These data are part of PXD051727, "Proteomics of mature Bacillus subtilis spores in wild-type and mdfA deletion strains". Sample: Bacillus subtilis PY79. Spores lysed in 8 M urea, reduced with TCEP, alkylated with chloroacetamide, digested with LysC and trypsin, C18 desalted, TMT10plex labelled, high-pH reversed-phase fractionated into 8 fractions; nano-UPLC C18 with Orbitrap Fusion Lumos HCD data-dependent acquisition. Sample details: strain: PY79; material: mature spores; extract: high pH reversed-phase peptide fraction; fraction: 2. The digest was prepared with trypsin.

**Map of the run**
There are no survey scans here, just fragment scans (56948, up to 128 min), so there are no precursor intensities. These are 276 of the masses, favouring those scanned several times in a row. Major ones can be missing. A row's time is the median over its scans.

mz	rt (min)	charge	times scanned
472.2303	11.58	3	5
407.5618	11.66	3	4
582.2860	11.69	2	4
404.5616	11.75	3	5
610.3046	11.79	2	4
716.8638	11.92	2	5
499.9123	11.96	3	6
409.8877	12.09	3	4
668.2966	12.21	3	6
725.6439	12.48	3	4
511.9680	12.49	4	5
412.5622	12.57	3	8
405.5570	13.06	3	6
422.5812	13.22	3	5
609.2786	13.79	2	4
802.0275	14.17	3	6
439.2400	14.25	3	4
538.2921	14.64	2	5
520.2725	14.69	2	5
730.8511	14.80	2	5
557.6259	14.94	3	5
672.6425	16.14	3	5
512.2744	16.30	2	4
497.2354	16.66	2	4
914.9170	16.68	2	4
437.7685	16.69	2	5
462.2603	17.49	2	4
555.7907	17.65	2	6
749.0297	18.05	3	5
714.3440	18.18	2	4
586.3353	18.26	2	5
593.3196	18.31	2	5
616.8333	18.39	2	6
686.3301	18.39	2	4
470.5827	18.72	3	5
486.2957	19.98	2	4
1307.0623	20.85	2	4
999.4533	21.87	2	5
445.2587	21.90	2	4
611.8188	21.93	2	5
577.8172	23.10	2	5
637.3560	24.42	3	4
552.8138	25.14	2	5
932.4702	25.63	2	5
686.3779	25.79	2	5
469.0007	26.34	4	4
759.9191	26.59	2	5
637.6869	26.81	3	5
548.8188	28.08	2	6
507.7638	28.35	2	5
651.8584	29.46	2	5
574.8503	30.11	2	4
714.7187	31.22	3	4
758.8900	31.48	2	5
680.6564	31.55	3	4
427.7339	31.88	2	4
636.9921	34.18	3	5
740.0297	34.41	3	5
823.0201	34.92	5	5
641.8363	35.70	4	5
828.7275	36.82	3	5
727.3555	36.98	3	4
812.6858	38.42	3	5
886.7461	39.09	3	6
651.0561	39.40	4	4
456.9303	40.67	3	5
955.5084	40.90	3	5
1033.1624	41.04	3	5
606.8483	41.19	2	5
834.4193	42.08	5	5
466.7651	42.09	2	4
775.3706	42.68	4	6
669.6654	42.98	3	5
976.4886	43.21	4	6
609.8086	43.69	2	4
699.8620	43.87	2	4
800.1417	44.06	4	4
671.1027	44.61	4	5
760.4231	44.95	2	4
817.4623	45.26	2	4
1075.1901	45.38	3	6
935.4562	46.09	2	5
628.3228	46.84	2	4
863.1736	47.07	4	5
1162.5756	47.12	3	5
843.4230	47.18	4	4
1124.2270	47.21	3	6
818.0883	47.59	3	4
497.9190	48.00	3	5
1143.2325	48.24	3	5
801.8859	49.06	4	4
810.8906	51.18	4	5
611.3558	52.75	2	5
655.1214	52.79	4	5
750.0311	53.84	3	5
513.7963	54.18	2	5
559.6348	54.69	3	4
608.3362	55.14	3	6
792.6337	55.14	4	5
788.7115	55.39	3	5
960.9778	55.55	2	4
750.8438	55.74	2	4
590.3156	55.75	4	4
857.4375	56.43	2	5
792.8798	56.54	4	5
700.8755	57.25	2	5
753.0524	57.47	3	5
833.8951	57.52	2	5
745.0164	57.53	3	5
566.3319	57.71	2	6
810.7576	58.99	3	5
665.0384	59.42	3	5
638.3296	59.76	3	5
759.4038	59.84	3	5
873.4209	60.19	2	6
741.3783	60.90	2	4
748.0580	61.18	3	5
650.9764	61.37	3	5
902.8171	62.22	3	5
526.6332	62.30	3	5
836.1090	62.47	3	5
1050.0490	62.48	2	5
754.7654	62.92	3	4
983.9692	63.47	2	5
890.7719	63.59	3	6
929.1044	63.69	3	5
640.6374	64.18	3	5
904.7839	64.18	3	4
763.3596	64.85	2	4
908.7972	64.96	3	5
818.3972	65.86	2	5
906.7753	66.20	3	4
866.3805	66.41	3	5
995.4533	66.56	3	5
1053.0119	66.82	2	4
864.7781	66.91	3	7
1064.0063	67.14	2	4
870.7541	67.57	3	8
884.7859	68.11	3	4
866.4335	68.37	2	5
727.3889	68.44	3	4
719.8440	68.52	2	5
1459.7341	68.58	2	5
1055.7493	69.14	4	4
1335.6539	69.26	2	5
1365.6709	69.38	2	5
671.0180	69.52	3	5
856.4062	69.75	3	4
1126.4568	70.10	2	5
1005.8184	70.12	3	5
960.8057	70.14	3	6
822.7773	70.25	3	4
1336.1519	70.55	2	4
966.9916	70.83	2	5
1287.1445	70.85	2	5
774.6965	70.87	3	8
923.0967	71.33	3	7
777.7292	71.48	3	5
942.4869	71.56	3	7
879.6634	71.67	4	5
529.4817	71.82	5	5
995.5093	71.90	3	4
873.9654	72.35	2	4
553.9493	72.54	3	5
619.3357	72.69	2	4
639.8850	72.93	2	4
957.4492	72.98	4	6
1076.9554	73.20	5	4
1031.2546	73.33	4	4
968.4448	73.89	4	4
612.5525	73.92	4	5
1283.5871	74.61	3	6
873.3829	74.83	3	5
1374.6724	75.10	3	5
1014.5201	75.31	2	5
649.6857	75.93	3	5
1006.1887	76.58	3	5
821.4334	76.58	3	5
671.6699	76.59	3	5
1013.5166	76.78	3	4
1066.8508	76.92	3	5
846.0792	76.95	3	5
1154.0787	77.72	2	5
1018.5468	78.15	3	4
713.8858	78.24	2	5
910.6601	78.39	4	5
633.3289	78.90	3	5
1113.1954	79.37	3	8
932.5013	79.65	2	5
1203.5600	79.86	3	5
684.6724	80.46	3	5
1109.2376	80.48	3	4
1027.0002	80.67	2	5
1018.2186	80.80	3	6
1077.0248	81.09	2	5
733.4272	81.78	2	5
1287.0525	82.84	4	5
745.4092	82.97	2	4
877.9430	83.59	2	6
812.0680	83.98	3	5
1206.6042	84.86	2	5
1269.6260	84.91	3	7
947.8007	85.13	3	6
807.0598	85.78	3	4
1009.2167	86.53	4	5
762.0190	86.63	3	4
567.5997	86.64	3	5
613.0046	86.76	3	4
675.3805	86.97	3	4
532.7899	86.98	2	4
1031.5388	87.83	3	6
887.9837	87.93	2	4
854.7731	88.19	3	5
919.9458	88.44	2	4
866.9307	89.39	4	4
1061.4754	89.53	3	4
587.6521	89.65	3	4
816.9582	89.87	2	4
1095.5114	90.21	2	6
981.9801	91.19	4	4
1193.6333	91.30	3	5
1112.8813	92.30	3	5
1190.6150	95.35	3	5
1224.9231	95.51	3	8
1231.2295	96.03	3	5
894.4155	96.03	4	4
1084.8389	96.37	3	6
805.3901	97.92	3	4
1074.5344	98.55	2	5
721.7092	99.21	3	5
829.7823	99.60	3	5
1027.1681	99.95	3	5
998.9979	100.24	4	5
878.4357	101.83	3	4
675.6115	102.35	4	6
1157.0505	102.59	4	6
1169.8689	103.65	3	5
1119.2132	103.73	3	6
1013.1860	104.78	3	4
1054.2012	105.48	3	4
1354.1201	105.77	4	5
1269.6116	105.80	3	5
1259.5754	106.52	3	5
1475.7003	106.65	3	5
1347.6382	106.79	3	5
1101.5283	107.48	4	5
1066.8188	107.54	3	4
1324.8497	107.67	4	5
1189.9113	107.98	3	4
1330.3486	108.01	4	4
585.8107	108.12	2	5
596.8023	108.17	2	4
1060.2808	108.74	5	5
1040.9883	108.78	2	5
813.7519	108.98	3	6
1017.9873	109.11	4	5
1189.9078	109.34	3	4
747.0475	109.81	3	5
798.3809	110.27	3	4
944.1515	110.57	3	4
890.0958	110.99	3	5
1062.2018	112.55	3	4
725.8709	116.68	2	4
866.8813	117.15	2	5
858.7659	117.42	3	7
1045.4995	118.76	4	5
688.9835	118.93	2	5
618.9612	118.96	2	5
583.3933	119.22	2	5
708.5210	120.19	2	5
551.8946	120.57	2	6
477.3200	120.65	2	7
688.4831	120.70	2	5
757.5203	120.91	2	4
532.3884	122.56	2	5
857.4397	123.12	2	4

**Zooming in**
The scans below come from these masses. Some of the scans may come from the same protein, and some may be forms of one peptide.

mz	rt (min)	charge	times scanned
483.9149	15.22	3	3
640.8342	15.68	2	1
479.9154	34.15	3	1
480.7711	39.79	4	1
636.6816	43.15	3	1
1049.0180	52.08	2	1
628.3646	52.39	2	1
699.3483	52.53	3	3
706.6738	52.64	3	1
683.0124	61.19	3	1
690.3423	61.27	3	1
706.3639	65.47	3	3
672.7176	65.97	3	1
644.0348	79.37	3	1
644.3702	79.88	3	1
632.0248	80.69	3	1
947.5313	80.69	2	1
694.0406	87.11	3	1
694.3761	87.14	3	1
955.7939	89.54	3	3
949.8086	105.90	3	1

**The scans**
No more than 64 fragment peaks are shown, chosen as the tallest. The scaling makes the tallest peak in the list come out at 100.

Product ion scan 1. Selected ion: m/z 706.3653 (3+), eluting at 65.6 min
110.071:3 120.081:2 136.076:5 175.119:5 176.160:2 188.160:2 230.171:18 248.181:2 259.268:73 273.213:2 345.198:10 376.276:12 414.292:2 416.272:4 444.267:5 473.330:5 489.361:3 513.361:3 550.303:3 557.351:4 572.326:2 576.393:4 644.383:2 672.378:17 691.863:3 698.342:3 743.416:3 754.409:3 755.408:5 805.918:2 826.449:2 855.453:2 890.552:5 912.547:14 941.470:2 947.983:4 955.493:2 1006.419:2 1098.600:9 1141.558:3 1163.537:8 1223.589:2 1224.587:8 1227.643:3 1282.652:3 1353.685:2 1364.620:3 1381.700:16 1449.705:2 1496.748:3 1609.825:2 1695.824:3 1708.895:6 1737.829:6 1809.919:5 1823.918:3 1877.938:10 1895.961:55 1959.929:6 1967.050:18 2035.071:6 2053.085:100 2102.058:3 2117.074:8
Labelled peaks: y1 (376.276), y2 (489.361), y3 (576.393), y6 (890.552), y8 (1098.600), y9 (1227.643), b1 (345.198), b2 (444.267), b3 (557.351), b4 (672.378), b5 (743.416), y12-CH4SO (1496.748), y13-CH4SO (1609.825), y14-CH4SO (1708.895), b6-CH4SO (826.449), b7-CH4SO (955.493), b9-CH4SO (1163.537), b11-CH4SO (1364.620), a2 (416.272), a4 (644.383), parent (2117.074), tag ion (230.171)
Likeliest peptide: [TMT6plex]-DVLDAM[Oxidation]EADSNISLK[TMT6plex] + a sodium ion in place of a proton (+21.982 Da) (site open) 40%
Protein: Glycerol kinase (glpK, P18157), if the peptide is right

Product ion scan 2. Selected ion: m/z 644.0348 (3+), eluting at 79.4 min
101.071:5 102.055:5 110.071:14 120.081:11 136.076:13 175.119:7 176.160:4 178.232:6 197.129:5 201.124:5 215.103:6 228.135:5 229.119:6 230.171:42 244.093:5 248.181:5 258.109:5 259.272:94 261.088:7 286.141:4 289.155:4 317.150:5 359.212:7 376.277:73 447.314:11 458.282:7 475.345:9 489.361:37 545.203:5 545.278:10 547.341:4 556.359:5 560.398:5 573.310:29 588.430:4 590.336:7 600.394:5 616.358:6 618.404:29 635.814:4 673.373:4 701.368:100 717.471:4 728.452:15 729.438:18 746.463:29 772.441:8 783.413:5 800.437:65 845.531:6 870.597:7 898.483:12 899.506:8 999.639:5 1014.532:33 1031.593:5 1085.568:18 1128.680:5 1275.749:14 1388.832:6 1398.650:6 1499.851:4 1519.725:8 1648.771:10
Labelled peaks: y1 (376.277), y2 (489.361), y3 (618.404), y4 (746.463), y5 (845.531), y7 (1031.593), b1 (359.212), b2 (458.282), b3 (573.310), b4 (701.368), b5 (800.437), b6 (899.506), b7 (1014.532), b8 (1085.568), y3-H2O (600.394), y4-H2O (728.452), y4-NH3 (729.438), b5-NH3 (783.413), a4 (673.373), a5 (772.441), int VD (215.103), int QV (228.135), int DQ (244.093), int QE (258.109), int VDA (286.141), immonium Q (101.071), immonium E (102.055), tag ion (230.171)
Likeliest peptide: [TMT6plex]-EVDQVVDAVQEIK[TMT6plex] 99%
Protein: Biotin synthase (bioB, P53557)

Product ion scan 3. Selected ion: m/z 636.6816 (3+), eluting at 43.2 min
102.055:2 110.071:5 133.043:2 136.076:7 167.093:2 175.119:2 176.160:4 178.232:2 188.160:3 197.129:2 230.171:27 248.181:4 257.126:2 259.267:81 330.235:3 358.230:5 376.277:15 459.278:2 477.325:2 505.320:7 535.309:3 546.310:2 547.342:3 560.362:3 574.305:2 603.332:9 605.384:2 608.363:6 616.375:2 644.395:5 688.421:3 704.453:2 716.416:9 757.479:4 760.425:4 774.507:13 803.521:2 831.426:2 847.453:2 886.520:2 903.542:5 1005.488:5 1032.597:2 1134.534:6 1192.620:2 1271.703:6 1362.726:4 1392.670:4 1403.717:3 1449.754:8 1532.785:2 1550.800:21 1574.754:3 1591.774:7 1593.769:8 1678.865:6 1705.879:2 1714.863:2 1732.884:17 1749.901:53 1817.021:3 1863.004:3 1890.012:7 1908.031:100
Labelled peaks: y1 (376.277), y2 (505.320), y4 (774.507), y5 (903.542), y6 (1032.597), y7 (1192.620), y9 (1362.726), y10 (1449.754), y11 (1550.800), b1 (358.230), b2 (459.278), b3 (546.310), b4 (603.332), b5 (716.416), b7 (1005.488), b8 (1134.534), b10 (1403.717), y3-NH3 (644.395), y4-NH3 (757.479), y5-NH3 (886.520), a1 (330.235), a5 (688.421), parent (1908.031), immonium E (102.055), immonium C(cam) (133.043), tag ion (230.171)
Likeliest peptide: [TMT6plex]-QTSGIC[Carbamidomethyl]EELREK[TMT6plex] 99%
Protein: Glycerol kinase (glpK, P18157)

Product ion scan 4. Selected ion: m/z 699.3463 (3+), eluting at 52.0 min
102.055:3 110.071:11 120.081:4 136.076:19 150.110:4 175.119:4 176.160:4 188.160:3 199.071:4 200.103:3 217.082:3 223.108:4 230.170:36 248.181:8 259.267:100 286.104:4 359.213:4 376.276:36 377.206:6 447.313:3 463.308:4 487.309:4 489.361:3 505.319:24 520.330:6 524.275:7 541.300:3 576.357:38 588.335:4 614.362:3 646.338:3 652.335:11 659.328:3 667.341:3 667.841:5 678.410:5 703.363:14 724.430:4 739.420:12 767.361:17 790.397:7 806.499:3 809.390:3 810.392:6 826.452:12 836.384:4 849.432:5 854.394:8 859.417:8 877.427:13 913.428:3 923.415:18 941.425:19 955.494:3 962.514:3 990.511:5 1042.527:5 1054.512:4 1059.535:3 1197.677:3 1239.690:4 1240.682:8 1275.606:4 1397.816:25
Labelled peaks: y1 (376.276), y2 (505.319), y3 (576.357), y4 (739.420), y5 (826.452), y6 (955.494), y7 (1042.527), b1 (377.206), b2 (524.275), b3 (652.335), b4 (767.361), b5 (854.394), b6 (941.425), b7 (1054.512), y2-H2O (487.309), b3-CH4SO (588.335), b4-CH4SO (703.363), b5-CH4SO (790.397), b5-H2O (836.384), b6-CH4SO (877.427), b6-H2O (923.415), b7-CH4SO (990.511), a6 (913.428), int SE-H2O (199.071), int SE (217.082), immonium E (102.055), immonium F (120.081), immonium Y (136.076), tag ion (230.170)
Likeliest peptide: [TMT6plex]-M[Oxidation]FQDSSLSESYAEK[TMT6plex] 99%
Protein: Glycerol kinase (glpK, P18157)

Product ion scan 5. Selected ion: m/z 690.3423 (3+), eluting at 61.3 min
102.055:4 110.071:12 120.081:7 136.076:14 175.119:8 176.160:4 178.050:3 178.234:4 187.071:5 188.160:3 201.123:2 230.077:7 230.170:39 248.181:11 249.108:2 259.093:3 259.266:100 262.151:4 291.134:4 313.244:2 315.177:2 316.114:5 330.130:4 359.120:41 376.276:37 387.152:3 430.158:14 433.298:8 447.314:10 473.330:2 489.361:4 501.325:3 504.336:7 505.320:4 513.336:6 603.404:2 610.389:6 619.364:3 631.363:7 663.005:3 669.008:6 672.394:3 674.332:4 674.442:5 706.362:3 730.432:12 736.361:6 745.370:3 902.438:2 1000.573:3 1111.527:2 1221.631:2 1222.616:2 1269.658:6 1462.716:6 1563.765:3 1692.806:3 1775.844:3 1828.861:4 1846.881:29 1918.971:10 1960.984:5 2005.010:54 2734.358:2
Labelled peaks: y1 (175.119), y2 (262.151), y7 (736.361), y13 (1462.716), y14 (1563.765), y15 (1692.806), b4-CH4SO (706.362), b9-CH4SO (1269.658), parent-CH4SO 3+ (669.008), immonium E (102.055), immonium Y (136.076), tag ion (230.170)
Likeliest peptide: [TMT6plex]-M[Oxidation]ETYILSLDQGTTSSR with a sodium ion in place of a proton (+21.982 Da) (unlocalised) 25%
Protein: Glycerol kinase (glpK, P18157), if the peptide is right

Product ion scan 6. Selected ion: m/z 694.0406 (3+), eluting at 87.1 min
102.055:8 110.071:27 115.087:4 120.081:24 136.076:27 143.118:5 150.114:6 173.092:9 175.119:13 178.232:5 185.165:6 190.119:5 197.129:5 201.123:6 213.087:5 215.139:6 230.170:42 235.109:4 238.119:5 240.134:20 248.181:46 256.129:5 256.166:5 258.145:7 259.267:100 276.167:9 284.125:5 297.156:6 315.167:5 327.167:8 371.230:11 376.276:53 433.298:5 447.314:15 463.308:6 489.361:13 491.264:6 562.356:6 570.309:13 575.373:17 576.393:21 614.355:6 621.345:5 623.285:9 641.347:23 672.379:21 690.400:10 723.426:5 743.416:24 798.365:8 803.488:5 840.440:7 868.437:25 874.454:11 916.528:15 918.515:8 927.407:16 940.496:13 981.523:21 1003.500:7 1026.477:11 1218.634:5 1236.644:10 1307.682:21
Labelled peaks: y1 (376.276), y2 (489.361), y3 (576.393), b4 (672.379), b5 (743.416), b6 (874.454), b7 (1003.500), immonium E (102.055), tag ion (230.170)
Likeliest peptide: [TMT6plex]-DVLDAMEADSNISLK[TMT6plex] picked at isotope +1 98%
Protein: Glycerol kinase (glpK, P18157)

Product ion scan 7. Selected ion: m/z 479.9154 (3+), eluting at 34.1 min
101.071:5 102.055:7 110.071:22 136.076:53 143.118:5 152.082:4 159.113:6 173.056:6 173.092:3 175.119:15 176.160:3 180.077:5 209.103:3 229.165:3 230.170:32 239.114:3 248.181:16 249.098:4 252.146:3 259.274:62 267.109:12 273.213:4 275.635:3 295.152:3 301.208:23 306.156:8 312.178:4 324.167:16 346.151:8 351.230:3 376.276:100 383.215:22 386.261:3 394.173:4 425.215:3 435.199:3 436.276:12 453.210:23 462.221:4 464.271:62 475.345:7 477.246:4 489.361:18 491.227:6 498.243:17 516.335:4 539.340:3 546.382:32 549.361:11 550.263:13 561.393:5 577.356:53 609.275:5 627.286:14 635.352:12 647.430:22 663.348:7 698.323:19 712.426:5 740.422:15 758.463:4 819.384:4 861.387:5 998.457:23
Labelled peaks: y1 (175.119), y2 (312.178), y3 (383.215), y4 (498.243), y5 (627.286), y6 (698.323), y7 (861.387), b1 (301.208), b2 (464.271), b3 (577.356), b4 (740.422), y2-NH3 (295.152), y5-H2O (609.275), a1 (273.213), a2 (436.276), a3 (549.361), a4 (712.426), int AH (209.103), immonium E (102.055), immonium H (110.071), immonium Y (136.076), tag ion (230.170)
Likeliest peptide: [TMT6plex]-AYLYAEDAHR 99%
Protein: GTP pyrophosphokinase (relA, O54408)

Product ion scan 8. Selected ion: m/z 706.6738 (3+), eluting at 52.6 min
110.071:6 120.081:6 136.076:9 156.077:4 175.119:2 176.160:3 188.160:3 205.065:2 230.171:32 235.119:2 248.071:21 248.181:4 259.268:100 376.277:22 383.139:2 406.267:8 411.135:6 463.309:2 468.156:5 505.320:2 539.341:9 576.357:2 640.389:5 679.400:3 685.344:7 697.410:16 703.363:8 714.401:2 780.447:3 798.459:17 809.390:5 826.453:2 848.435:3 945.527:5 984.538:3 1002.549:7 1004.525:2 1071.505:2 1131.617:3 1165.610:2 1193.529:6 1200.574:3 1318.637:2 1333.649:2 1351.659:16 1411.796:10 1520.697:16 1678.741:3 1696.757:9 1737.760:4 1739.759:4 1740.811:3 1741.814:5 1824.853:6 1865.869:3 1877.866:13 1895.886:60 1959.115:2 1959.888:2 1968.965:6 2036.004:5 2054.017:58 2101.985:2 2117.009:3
Labelled peaks: y1 (376.277), y2 (505.320), y3 (576.357), y5 (826.453), y10 (1351.659), y13 (1741.814), y10-H2O (1333.649), b4-CH4SO (703.363), b13-CH4SO (1678.741), parent-CH4SO 3+ (685.344), immonium F (120.081), immonium Y (136.076), tag ion (230.171)
Likeliest peptide: [TMT6plex]-M[Oxidation]FQDSSLSESYAEK[TMT6plex] and a sodium ion in place of a proton (+21.982 Da), position not fixed by the fragments 40%
Protein: Glycerol kinase (glpK, P18157), if the peptide is right

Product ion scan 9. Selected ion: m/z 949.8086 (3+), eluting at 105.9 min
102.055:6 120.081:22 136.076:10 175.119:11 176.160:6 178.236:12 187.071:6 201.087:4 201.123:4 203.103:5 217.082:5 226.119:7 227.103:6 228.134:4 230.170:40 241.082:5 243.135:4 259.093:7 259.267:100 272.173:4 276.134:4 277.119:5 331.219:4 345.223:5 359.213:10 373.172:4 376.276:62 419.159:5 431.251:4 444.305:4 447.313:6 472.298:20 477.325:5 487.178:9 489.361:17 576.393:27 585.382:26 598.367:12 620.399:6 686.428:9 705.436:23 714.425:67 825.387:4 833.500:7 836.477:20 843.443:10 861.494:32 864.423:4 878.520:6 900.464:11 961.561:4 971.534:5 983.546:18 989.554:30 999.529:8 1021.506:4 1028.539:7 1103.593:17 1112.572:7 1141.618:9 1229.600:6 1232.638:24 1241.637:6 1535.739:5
Labelled peaks: y1 (376.276), y2 (489.361), y3 (576.393), y4 (705.436), y5 (836.477), y6 (983.546), y8 (1241.637), b1 (359.213), b2 (472.298), b3 (585.382), b4 (714.425), b5 (861.494), b6 (989.554), b7 (1103.593), b8 (1232.638), b11 (1535.739), b6-H2O (971.534), a1 (331.219), a2 (444.305), a4 (686.428), a5 (833.500), a6 (961.561), int DA (187.071), int AE (201.087), int SL (201.123), int ES (217.082), int EE-H2O (241.082), int LE (243.135), int EE (259.093), int FQ (276.134), int EF (277.119), immonium E (102.055), immonium F (120.081), tag ion (230.170)
Likeliest peptide: [TMT6plex]-EILEFQNESTDAEEFMESLK[TMT6plex] 99%
Protein: GTP pyrophosphokinase (relA, O54408)
Probable second peptide in the scan: [TMT6plex]-IENQEGVDNIDAILEVSDGLM[Oxidation]VAR (3+, m/z 949.16): y1 (175.119), y3 (345.223), b5 (843.443), y8 (864.423), b6 (900.464), b7 (999.529)

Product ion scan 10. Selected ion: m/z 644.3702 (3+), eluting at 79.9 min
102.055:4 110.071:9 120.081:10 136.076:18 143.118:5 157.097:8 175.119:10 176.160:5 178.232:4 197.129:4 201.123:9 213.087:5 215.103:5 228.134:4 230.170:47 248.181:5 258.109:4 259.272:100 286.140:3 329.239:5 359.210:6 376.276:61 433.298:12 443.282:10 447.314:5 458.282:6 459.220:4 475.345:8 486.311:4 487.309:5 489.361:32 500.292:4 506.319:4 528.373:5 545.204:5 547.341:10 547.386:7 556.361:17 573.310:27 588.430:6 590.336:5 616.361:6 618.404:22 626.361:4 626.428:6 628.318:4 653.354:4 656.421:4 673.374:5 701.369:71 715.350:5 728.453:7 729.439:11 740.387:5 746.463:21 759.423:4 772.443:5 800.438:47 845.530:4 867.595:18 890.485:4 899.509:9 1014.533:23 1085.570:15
Labelled peaks: y1 (376.276), y2 (489.361), y3 (618.404), y4 (746.463), y5 (845.530), b1 (359.210), b2 (458.282), b3 (573.310), b4 (701.369), b5 (800.438), b6 (899.509), b7 (1014.533), b8 (1085.570), y4-H2O (728.453), y4-NH3 (729.439), a4 (673.374), a5 (772.443), int VD (215.103), int QV (228.134), int QE (258.109), int VDA (286.140), immonium E (102.055), tag ion (230.170)
Likeliest peptide: [TMT6plex]-EVDQVVDAVQEIK[TMT6plex] picked at isotope +1 99%
Protein: Biotin synthase (bioB, P53557)

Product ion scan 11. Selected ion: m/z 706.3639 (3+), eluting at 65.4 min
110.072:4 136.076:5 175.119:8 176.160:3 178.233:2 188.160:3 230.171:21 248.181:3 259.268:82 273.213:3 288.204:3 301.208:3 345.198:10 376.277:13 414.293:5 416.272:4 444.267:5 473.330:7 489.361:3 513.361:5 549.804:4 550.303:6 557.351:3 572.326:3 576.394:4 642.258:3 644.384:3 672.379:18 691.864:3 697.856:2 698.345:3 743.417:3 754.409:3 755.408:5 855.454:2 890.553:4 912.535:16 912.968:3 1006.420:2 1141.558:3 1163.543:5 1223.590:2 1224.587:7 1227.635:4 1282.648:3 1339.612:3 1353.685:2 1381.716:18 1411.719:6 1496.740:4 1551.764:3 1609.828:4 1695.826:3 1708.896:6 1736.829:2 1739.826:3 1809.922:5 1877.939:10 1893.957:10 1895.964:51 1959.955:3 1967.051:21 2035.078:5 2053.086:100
Labelled peaks: y1 (376.277), y2 (489.361), y3 (576.394), y6 (890.553), y8 2+ (549.804), y9 (1227.635), b1 (345.198), b2 (444.267), b3 (557.351), b4 (672.379), b5 (743.417), y11-CH4SO (1381.716), y12-CH4SO (1496.740), y13-CH4SO (1609.828), y14-CH4SO (1708.896), b9-CH4SO (1163.543), a2 (416.272), a4 (644.384), tag ion (230.171)
Likeliest peptide: [TMT6plex]-DVLDAM[Oxidation]EADSNISLK[TMT6plex], carrying a sodium ion in place of a proton (+21.982 Da) at an undetermined site 40%
Protein: Glycerol kinase (glpK, P18157), if the peptide is right

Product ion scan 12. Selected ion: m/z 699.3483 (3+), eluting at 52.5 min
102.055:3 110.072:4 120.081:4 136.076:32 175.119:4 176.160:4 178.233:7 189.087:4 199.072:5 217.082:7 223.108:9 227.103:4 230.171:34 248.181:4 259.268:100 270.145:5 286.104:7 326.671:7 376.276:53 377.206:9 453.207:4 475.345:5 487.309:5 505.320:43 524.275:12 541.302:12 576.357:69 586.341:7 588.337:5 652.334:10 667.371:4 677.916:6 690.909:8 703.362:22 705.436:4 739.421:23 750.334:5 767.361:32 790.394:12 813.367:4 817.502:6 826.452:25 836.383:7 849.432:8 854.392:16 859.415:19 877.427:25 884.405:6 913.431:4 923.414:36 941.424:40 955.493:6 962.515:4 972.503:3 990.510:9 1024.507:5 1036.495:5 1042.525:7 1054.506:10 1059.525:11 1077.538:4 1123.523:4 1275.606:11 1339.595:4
Same precursor as scan 4. The peaks in common include scan 4's b7, y1, y2, y3, y4, y5, y6 and y7.
Labelled peaks: y1 (376.276), y2 (505.320), y3 (576.357), y4 (739.421), y5 (826.452), y6 (955.493), y7 (1042.525), b1 (377.206), b2 (524.275), b3 (652.334), b4 (767.361), b5 (854.392), b6 (941.424), b7 (1054.506), y2-H2O (487.309), y7-H2O (1024.507), b3-CH4SO (588.337), b4-CH4SO (703.362), b4-NH3 (750.334), b5-CH4SO (790.394), b5-H2O (836.383), b6-CH4SO (877.427), b6-H2O (923.414), b7-CH4SO (990.510), b7-H2O (1036.495), b8-CH4SO (1077.538), b8-H2O (1123.523), b10-H2O (1339.595), a6 (913.431), int SE-CO (189.087), int SE-H2O (199.072), int SE (217.082), immonium E (102.055), immonium F (120.081), immonium Y (136.076), tag ion (230.171)
Likeliest peptide: [TMT6plex]-M[Oxidation]FQDSSLSESYAEK[TMT6plex] 99%
Protein: Glycerol kinase (glpK, P18157)

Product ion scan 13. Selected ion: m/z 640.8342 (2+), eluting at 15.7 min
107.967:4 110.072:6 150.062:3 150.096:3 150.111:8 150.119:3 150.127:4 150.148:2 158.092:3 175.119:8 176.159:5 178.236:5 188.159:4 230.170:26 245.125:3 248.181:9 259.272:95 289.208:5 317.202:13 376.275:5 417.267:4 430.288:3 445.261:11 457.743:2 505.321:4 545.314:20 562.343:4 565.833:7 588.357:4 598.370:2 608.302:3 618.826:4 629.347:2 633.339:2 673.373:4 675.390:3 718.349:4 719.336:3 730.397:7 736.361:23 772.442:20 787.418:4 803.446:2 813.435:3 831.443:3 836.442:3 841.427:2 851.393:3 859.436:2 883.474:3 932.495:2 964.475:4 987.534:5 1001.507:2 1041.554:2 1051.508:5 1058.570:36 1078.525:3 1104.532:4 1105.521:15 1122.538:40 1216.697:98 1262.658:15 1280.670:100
Labelled peaks: y1 (175.119), y6 (608.302), y7 (736.361), y8 (851.393), y9 (964.475), b1 (317.202), b2 (430.288), b3 (545.314), b4 (673.373), b5 (730.397), b6 (831.443), b7 (932.495), y1-NH3 (158.092), y2-NH3 (245.125), y7-H2O (718.349), y7-NH3 (719.336), b6-H2O (813.435), b8-H2O (1001.507), a1 (289.208), a6 (803.446), parent (1280.670), tag ion (230.170)
Likeliest peptide: [TMT6plex]-SLDQGTTSSR 99%
Protein: Glycerol kinase (glpK, P18157)

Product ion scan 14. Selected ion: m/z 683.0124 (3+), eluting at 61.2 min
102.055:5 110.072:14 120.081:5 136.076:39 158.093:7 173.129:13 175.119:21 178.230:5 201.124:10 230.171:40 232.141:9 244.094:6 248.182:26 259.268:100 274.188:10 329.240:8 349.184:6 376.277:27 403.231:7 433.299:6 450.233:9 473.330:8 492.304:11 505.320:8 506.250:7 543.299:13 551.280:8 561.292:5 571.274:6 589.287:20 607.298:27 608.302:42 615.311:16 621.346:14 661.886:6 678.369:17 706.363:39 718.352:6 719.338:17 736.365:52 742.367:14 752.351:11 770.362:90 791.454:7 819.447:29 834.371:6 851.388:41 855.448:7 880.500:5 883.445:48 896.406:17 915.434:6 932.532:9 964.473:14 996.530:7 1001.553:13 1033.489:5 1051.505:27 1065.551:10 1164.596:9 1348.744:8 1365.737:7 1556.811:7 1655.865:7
Against scan 13, the neutral mass is about 766.36 Da heavier. The peaks in common include that scan's y1, y6, y7, y8 and y9.
Labelled peaks: y1 (175.119), y3 (349.184), y4 (450.233), y5 (551.280), y6 (608.302), y7 (736.365), y8 (851.388), y9 (964.473), y10 (1051.505), y11 (1164.596), b2 (506.250), b3 (607.298), b4 (770.362), b5 (883.445), b6 (996.530), y1-NH3 (158.093), y7-H2O (718.352), y7-NH3 (719.338), y10-H2O (1033.489), b3-CH4SO (543.299), b3-H2O (589.287), b4-CH4SO (706.363), b4-H2O (752.351), b5-CH4SO (819.447), b6-CH4SO (932.532), b7-H2O (1065.551), a4 (742.367), a5 (855.448), int LS-CO (173.129), int LS (201.124), int DQ (244.094), immonium E (102.055), immonium Y (136.076), tag ion (230.171)
Likeliest peptide: [TMT6plex]-M[Oxidation]ETYILSLDQGTTSSR 99%
Protein: Glycerol kinase (glpK, P18157)

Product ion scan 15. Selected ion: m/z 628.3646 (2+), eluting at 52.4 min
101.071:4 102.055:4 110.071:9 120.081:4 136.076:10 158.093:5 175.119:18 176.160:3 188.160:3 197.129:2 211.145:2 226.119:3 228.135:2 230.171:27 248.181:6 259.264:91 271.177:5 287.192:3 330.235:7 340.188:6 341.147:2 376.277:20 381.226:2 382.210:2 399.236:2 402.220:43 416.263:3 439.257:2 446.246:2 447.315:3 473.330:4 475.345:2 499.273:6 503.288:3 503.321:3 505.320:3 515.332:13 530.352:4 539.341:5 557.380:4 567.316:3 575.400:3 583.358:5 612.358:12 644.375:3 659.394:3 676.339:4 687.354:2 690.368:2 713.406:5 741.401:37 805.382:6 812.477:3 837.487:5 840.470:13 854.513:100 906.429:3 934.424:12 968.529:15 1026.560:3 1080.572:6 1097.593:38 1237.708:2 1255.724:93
Labelled peaks: y1 (175.119), y3 (416.263), y4 (515.332), y5 (644.375), y7 (854.513), b1 (287.192), b2 (402.220), b3 (499.273), b4 (612.358), b5 (741.401), b6 (840.470), b7 (968.529), y1-NH3 (158.093), y2-NH3 (271.177), y3-NH3 (399.236), y7-NH3 (837.487), a5 (713.406), a6 (812.477), parent (1255.724), int PLE (340.188), int PLEV (439.257), int PLEVQ (567.316), immonium Q (101.071), immonium E (102.055), tag ion (230.171)
Likeliest peptide: [TMT6plex]-GDPLEVQIR 99%
Protein: GTP pyrophosphokinase (relA, O54408)

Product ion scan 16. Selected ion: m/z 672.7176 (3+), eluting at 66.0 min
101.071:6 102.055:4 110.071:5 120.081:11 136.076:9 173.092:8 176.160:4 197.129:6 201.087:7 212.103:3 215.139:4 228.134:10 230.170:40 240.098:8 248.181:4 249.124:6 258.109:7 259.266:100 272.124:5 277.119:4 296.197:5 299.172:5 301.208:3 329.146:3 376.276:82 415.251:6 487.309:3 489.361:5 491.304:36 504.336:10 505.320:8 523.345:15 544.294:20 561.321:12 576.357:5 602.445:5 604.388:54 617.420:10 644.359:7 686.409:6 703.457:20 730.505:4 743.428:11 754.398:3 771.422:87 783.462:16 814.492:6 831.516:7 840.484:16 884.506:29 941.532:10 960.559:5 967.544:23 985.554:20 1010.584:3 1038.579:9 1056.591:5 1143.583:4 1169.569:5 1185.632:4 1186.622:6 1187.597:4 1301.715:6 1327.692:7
Labelled peaks: y1 (376.276), y2 (491.304), y3 (604.388), y4 (703.457), y5 (831.516), y6 (960.559), b1 (301.208), b2 (415.251), b3 (544.294), b5 (771.422), b6 (884.506), b7 (985.554), b8 (1056.591), b9 (1185.632), y5-NH3 (814.492), b5-NH3 (754.398), b7-H2O (967.544), b8-H2O (1038.579), a5 (743.428), int TA (173.092), int LT-H2O (197.129), int AE (201.087), int LT (215.139), int QV (228.134), int EQ-H2O (240.098), int EQ (258.109), int AEQ (329.146), immonium Q (101.071), immonium E (102.055), tag ion (230.170)
Likeliest peptide: [TMT6plex]-ANEQVLTAEQVIDK[TMT6plex] 99%
Protein: GTP pyrophosphokinase (relA, O54408)

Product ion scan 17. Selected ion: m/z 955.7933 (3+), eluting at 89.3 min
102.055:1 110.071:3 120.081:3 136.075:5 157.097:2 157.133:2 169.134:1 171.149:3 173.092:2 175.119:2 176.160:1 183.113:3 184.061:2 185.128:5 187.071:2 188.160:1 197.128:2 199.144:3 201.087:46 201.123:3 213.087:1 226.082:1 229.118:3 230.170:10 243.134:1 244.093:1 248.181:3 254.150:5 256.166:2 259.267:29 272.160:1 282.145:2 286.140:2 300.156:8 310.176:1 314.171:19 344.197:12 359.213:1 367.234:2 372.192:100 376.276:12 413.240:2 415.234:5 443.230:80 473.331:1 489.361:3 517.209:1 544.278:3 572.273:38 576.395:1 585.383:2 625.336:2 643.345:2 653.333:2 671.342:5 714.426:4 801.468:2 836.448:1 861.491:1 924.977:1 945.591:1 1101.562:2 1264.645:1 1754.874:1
Labelled peaks: y1 (376.276), y2 (489.361), y3 (576.395), b1 (359.213), b3 (585.383), b4 (714.426), b5 (861.491), immonium E (102.055), immonium F (120.081), tag ion (230.170)
Likeliest peptide: [TMT6plex]-EILEFQ[Deamidated]N[Deamidated]ESTDAEEFM[Oxidation]ESLK[TMT6plex] 40% / [TMT6plex]-EILEFQN[Deamidated]ESTDAEEFM[Oxidation]ESLK[TMT6plex] picked at isotope +1 30% / [TMT6plex]-EILEFQ[Deamidated]NESTDAEEFM[Oxidation]ESLK[TMT6plex] picked at isotope +1 5%
The 1 Da shift has two readings: isotope or deamidation.
Protein: GTP pyrophosphokinase (relA, O54408), if the peptide is right

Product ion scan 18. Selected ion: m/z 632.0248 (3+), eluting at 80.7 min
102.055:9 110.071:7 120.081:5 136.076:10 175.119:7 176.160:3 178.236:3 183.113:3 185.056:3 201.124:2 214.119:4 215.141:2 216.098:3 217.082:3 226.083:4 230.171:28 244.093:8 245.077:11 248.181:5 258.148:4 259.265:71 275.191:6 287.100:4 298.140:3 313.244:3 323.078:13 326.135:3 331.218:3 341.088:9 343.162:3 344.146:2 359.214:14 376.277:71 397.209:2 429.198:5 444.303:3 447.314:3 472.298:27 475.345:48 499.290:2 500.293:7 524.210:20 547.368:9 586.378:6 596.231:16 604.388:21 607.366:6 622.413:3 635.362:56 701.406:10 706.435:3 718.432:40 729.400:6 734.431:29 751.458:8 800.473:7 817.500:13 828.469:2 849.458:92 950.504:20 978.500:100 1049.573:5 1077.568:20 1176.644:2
Labelled peaks: y1 (376.277), y2 (475.345), y3 (604.388), y4 (718.432), y5 (817.500), b1 (359.214), b2 (472.298), b3 (635.362), b4 (734.431), b5 (849.458), b6 (978.500), b7 (1077.568), b8 (1176.644), y3-H2O (586.378), y4-NH3 (701.406), y5-NH3 (800.473), a1 (331.218), a2 (444.303), a3 (607.366), a4 (706.435), a6 (950.504), a7 (1049.573), int VN (214.119), int NE-CO (216.098), int DE-CO (217.082), int NE-H2O (226.083), int NE (244.093), int DE (245.077), int VDE-H2O (326.135), int VNE (343.162), int VDE (344.146), immonium E (102.055), immonium Y (136.076), tag ion (230.171)
Likeliest peptide: [TMT6plex]-ELYVDEVVNEVK[TMT6plex] 99%
Protein: GTP pyrophosphokinase (relA, O54408)

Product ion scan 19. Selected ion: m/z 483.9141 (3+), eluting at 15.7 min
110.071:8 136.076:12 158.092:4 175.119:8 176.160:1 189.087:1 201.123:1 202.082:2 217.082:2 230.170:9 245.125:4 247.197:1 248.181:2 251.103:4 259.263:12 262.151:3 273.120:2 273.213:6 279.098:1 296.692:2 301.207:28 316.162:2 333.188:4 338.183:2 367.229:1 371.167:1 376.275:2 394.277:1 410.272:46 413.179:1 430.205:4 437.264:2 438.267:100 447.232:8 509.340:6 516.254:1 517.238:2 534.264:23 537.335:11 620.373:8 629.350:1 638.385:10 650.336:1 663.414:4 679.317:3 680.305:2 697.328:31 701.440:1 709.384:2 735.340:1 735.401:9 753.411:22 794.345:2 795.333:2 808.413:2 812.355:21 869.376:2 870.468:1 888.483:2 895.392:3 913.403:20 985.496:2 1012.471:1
Labelled peaks: y1 (175.119), y2 (262.151), y3 (333.188), y4 (447.232), y5 (534.264), y6 (697.328), y7 (812.355), y8 (913.403), y9 (1012.471), b1 (301.207), b2 (438.267), b3 (537.335), b4 (638.385), b5 (753.411), y1-NH3 (158.092), y2-NH3 (245.125), y3-NH3 (316.162), y4-NH3 (430.205), y5-H2O (516.254), y5-NH3 (517.238), y6-H2O (679.317), y6-NH3 (680.305), y7-H2O (794.345), y7-NH3 (795.333), y8-H2O (895.392), b4-H2O (620.373), b5-H2O (735.401), b7-H2O (985.496), a1 (273.213), a2 (410.272), a3 (509.340), int TD-CO (189.087), int VT (201.123), int SN (202.082), int TD (217.082), int YS (251.103), int SNA (273.120), int DY (279.098), int HVT (338.183), immonium H (110.071), immonium Y (136.076), tag ion (230.170)
Likeliest peptide: [TMT6plex]-AHVTDYSNASR 99%
Protein: Glycerol kinase (glpK, P18157)

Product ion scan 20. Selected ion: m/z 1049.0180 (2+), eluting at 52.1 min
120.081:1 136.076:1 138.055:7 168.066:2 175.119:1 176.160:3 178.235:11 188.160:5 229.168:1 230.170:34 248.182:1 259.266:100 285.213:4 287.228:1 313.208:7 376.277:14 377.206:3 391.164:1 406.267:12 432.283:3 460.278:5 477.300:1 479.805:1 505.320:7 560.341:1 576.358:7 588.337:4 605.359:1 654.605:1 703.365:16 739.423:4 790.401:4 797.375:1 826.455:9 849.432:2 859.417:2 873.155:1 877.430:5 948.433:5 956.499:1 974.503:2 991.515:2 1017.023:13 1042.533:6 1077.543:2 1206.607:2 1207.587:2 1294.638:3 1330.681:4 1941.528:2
Labelled peaks: y1 (376.277), y2 (505.320), y3 (576.358), y4 (739.423), y5 (826.455), y7 (1042.533), b1 (377.206), b2-CH4SO (460.278), b3-CH4SO (588.337), b4-CH4SO (703.365), b5-CH4SO (790.401), b6-CH4SO (877.430), b8-CH4SO (1077.543), immonium F (120.081), immonium Y (136.076), tag ion (230.170)
Likeliest peptide: [TMT6plex]-M[Oxidation]FQDSSLSESYAEK[TMT6plex] picked at isotope +1 99%
Protein: Glycerol kinase (glpK, P18157)

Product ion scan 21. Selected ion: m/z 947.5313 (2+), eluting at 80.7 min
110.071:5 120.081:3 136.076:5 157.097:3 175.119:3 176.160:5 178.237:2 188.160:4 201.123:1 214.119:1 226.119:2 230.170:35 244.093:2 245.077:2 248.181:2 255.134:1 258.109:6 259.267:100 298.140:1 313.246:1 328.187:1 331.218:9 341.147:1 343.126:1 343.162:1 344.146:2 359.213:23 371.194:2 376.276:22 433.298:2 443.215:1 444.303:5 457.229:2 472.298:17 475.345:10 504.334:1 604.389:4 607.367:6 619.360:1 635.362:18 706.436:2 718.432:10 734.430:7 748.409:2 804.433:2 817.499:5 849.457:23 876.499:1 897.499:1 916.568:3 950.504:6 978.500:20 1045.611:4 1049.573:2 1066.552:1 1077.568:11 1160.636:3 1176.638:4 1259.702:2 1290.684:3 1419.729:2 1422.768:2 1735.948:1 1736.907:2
The same neutral mass as scan 18, at another charge and at about the same time. Shared peaks include that scan's b6, b7, b8, y1, y2, y3, y4 and y5.
Labelled peaks: y1 (376.276), y2 (475.345), y3 (604.389), y4 (718.432), y5 (817.499), y6 (916.568), y7 (1045.611), y8 (1160.636), y9 (1259.702), y10 (1422.768), b1 (359.213), b2 (472.298), b3 (635.362), b4 (734.430), b5 (849.457), b6 (978.500), b7 (1077.568), b8 (1176.638), b9 (1290.684), b10 (1419.729), a1 (331.218), a2 (444.303), a3 (607.367), a4 (706.436), a6 (950.504), a7 (1049.573), int VN (214.119), int NE (244.093), int DE (245.077), int EVV (328.187), int VNE (343.162), int VDE (344.146), int VDEV (443.215), immonium Y (136.076), tag ion (230.170)
Likeliest peptide: [TMT6plex]-ELYVDEVVNEVK[TMT6plex] 99%
Protein: GTP pyrophosphokinase (relA, O54408)

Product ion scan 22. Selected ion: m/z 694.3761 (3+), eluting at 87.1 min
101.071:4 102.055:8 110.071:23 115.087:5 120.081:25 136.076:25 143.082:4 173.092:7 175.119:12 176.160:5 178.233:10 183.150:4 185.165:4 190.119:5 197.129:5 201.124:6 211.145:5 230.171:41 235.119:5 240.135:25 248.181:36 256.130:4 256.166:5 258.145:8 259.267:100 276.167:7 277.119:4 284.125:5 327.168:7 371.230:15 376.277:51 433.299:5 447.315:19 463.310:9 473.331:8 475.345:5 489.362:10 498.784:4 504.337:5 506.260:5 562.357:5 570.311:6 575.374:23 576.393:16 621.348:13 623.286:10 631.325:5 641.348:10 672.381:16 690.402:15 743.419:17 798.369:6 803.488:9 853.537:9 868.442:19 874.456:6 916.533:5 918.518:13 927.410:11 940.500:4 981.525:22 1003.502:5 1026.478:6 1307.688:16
Labelled peaks: y1 (376.277), y2 (489.362), y3 (576.393), b4 (672.381), b5 (743.419), b6 (874.456), b7 (1003.502), immonium E (102.055), tag ion (230.171)
Likeliest peptide: [TMT6plex]-DVLDAMEADSNISLK[TMT6plex] picked at isotope +2 90%
Protein: Glycerol kinase (glpK, P18157)

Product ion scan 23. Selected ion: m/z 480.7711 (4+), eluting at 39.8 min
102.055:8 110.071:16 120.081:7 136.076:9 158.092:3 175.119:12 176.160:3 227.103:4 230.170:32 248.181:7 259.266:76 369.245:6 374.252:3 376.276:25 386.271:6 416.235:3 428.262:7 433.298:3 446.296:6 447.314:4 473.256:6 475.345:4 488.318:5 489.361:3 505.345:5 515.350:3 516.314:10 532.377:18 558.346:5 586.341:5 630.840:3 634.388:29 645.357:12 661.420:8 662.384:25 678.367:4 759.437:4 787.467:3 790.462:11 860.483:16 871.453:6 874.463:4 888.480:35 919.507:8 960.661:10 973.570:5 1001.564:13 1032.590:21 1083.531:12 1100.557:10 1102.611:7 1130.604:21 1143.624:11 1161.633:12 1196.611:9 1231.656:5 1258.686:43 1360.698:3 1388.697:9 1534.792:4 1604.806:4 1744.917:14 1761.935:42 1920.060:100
Labelled peaks: y1 (175.119), y2 (532.377), y3 (661.420), y4 (790.462), y5 (919.507), y6 (1032.590), y7 (1161.633), y8 (1258.686), y10 (1534.792), b1 (386.271), b3 (662.384), b4 (759.437), b5 (888.480), b6 (1001.564), b7 (1130.604), b9 (1388.697), y1-NH3 (158.092), y2-NH3 (515.350), y7-H2O (1143.624), b2-NH3 (516.314), b3-NH3 (645.357), b5-NH3 (871.453), a2 (505.345), a3 (634.388), a5 (860.483), a6 (973.570), a7 (1102.611), a9 (1360.698), parent (1920.060), int EP (227.103), immonium E (102.055), immonium F (120.081), tag ion (230.170)
Likeliest peptide: [TMT6plex]-RFEPELEEEK[TMT6plex]R 99%
Protein: Glycerol kinase (glpK, P18157)

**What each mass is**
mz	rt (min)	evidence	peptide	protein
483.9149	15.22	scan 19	[TMT6plex]-AHVTDYSNASR	glpK
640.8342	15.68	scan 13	[TMT6plex]-SLDQGTTSSR	glpK
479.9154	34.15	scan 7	[TMT6plex]-AYLYAEDAHR	relA
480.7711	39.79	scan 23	[TMT6plex]-RFEPELEEEK[TMT6plex]R	glpK
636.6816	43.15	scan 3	[TMT6plex]-QTSGIC[Carbamidomethyl]EELREK[TMT6plex]	glpK
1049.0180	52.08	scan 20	[TMT6plex]-M[Oxidation]FQDSSLSESYAEK[TMT6plex] picked at isotope +1	glpK
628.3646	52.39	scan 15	[TMT6plex]-GDPLEVQIR	relA
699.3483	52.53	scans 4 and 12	[TMT6plex]-M[Oxidation]FQDSSLSESYAEK[TMT6plex]	glpK
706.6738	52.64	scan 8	[TMT6plex]-M[Oxidation]FQDSSLSESYAEK[TMT6plex] with a sodium ion in place of a proton (+21.982 Da); the site is not settled (only a guess)	glpK, if the peptide is right
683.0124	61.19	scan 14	[TMT6plex]-M[Oxidation]ETYILSLDQGTTSSR	glpK
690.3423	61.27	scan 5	[TMT6plex]-M[Oxidation]ETYILSLDQGTTSSR + a sodium ion in place of a proton (+21.982 Da) (site open) (only a guess)	glpK, if the peptide is right
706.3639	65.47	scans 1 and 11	[TMT6plex]-DVLDAM[Oxidation]EADSNISLK[TMT6plex] with a sodium ion in place of a proton (+21.982 Da); the site is not settled (only a guess)	glpK, if the peptide is right
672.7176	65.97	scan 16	[TMT6plex]-ANEQVLTAEQVIDK[TMT6plex]	relA
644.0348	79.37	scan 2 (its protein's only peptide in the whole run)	[TMT6plex]-EVDQVVDAVQEIK[TMT6plex]	bioB (rests on one peptide)
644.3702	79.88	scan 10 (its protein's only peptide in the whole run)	[TMT6plex]-EVDQVVDAVQEIK[TMT6plex] picked at isotope +1	bioB (rests on one peptide)
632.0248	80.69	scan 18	[TMT6plex]-ELYVDEVVNEVK[TMT6plex]	relA
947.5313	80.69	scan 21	[TMT6plex]-ELYVDEVVNEVK[TMT6plex]	relA
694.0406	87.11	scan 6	[TMT6plex]-DVLDAMEADSNISLK[TMT6plex] picked at isotope +1	glpK
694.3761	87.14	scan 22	[TMT6plex]-DVLDAMEADSNISLK[TMT6plex] picked at isotope +2	glpK
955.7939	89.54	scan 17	[TMT6plex]-EILEFQ[Deamidated]N[Deamidated]ESTDAEEFM[Oxidation]ESLK[TMT6plex] (only a guess)	relA, if the peptide is right
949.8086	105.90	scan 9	[TMT6plex]-EILEFQNESTDAEEFMESLK[TMT6plex]	relA

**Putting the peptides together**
- Scans 3, 4, 6, 12, 13, 14, 19, 20, 22 and 23: 7 peptides of Glycerol kinase (glpK, P18157). These scans cover residues 1-16, 106-117, 177-187, 321-334, 389-403 and 468-478 of its 496 residues. Scans 1, 5, 8 and 11 may belong here too.
- Scans 7, 9, 15, 16, 18 and 21: 5 peptides of GTP pyrophosphokinase (relA, O54408). These scans cover residues 2-15, 31-40, 215-226, 320-328 and 367-386 of its 734 residues. Scan 17 may belong here too.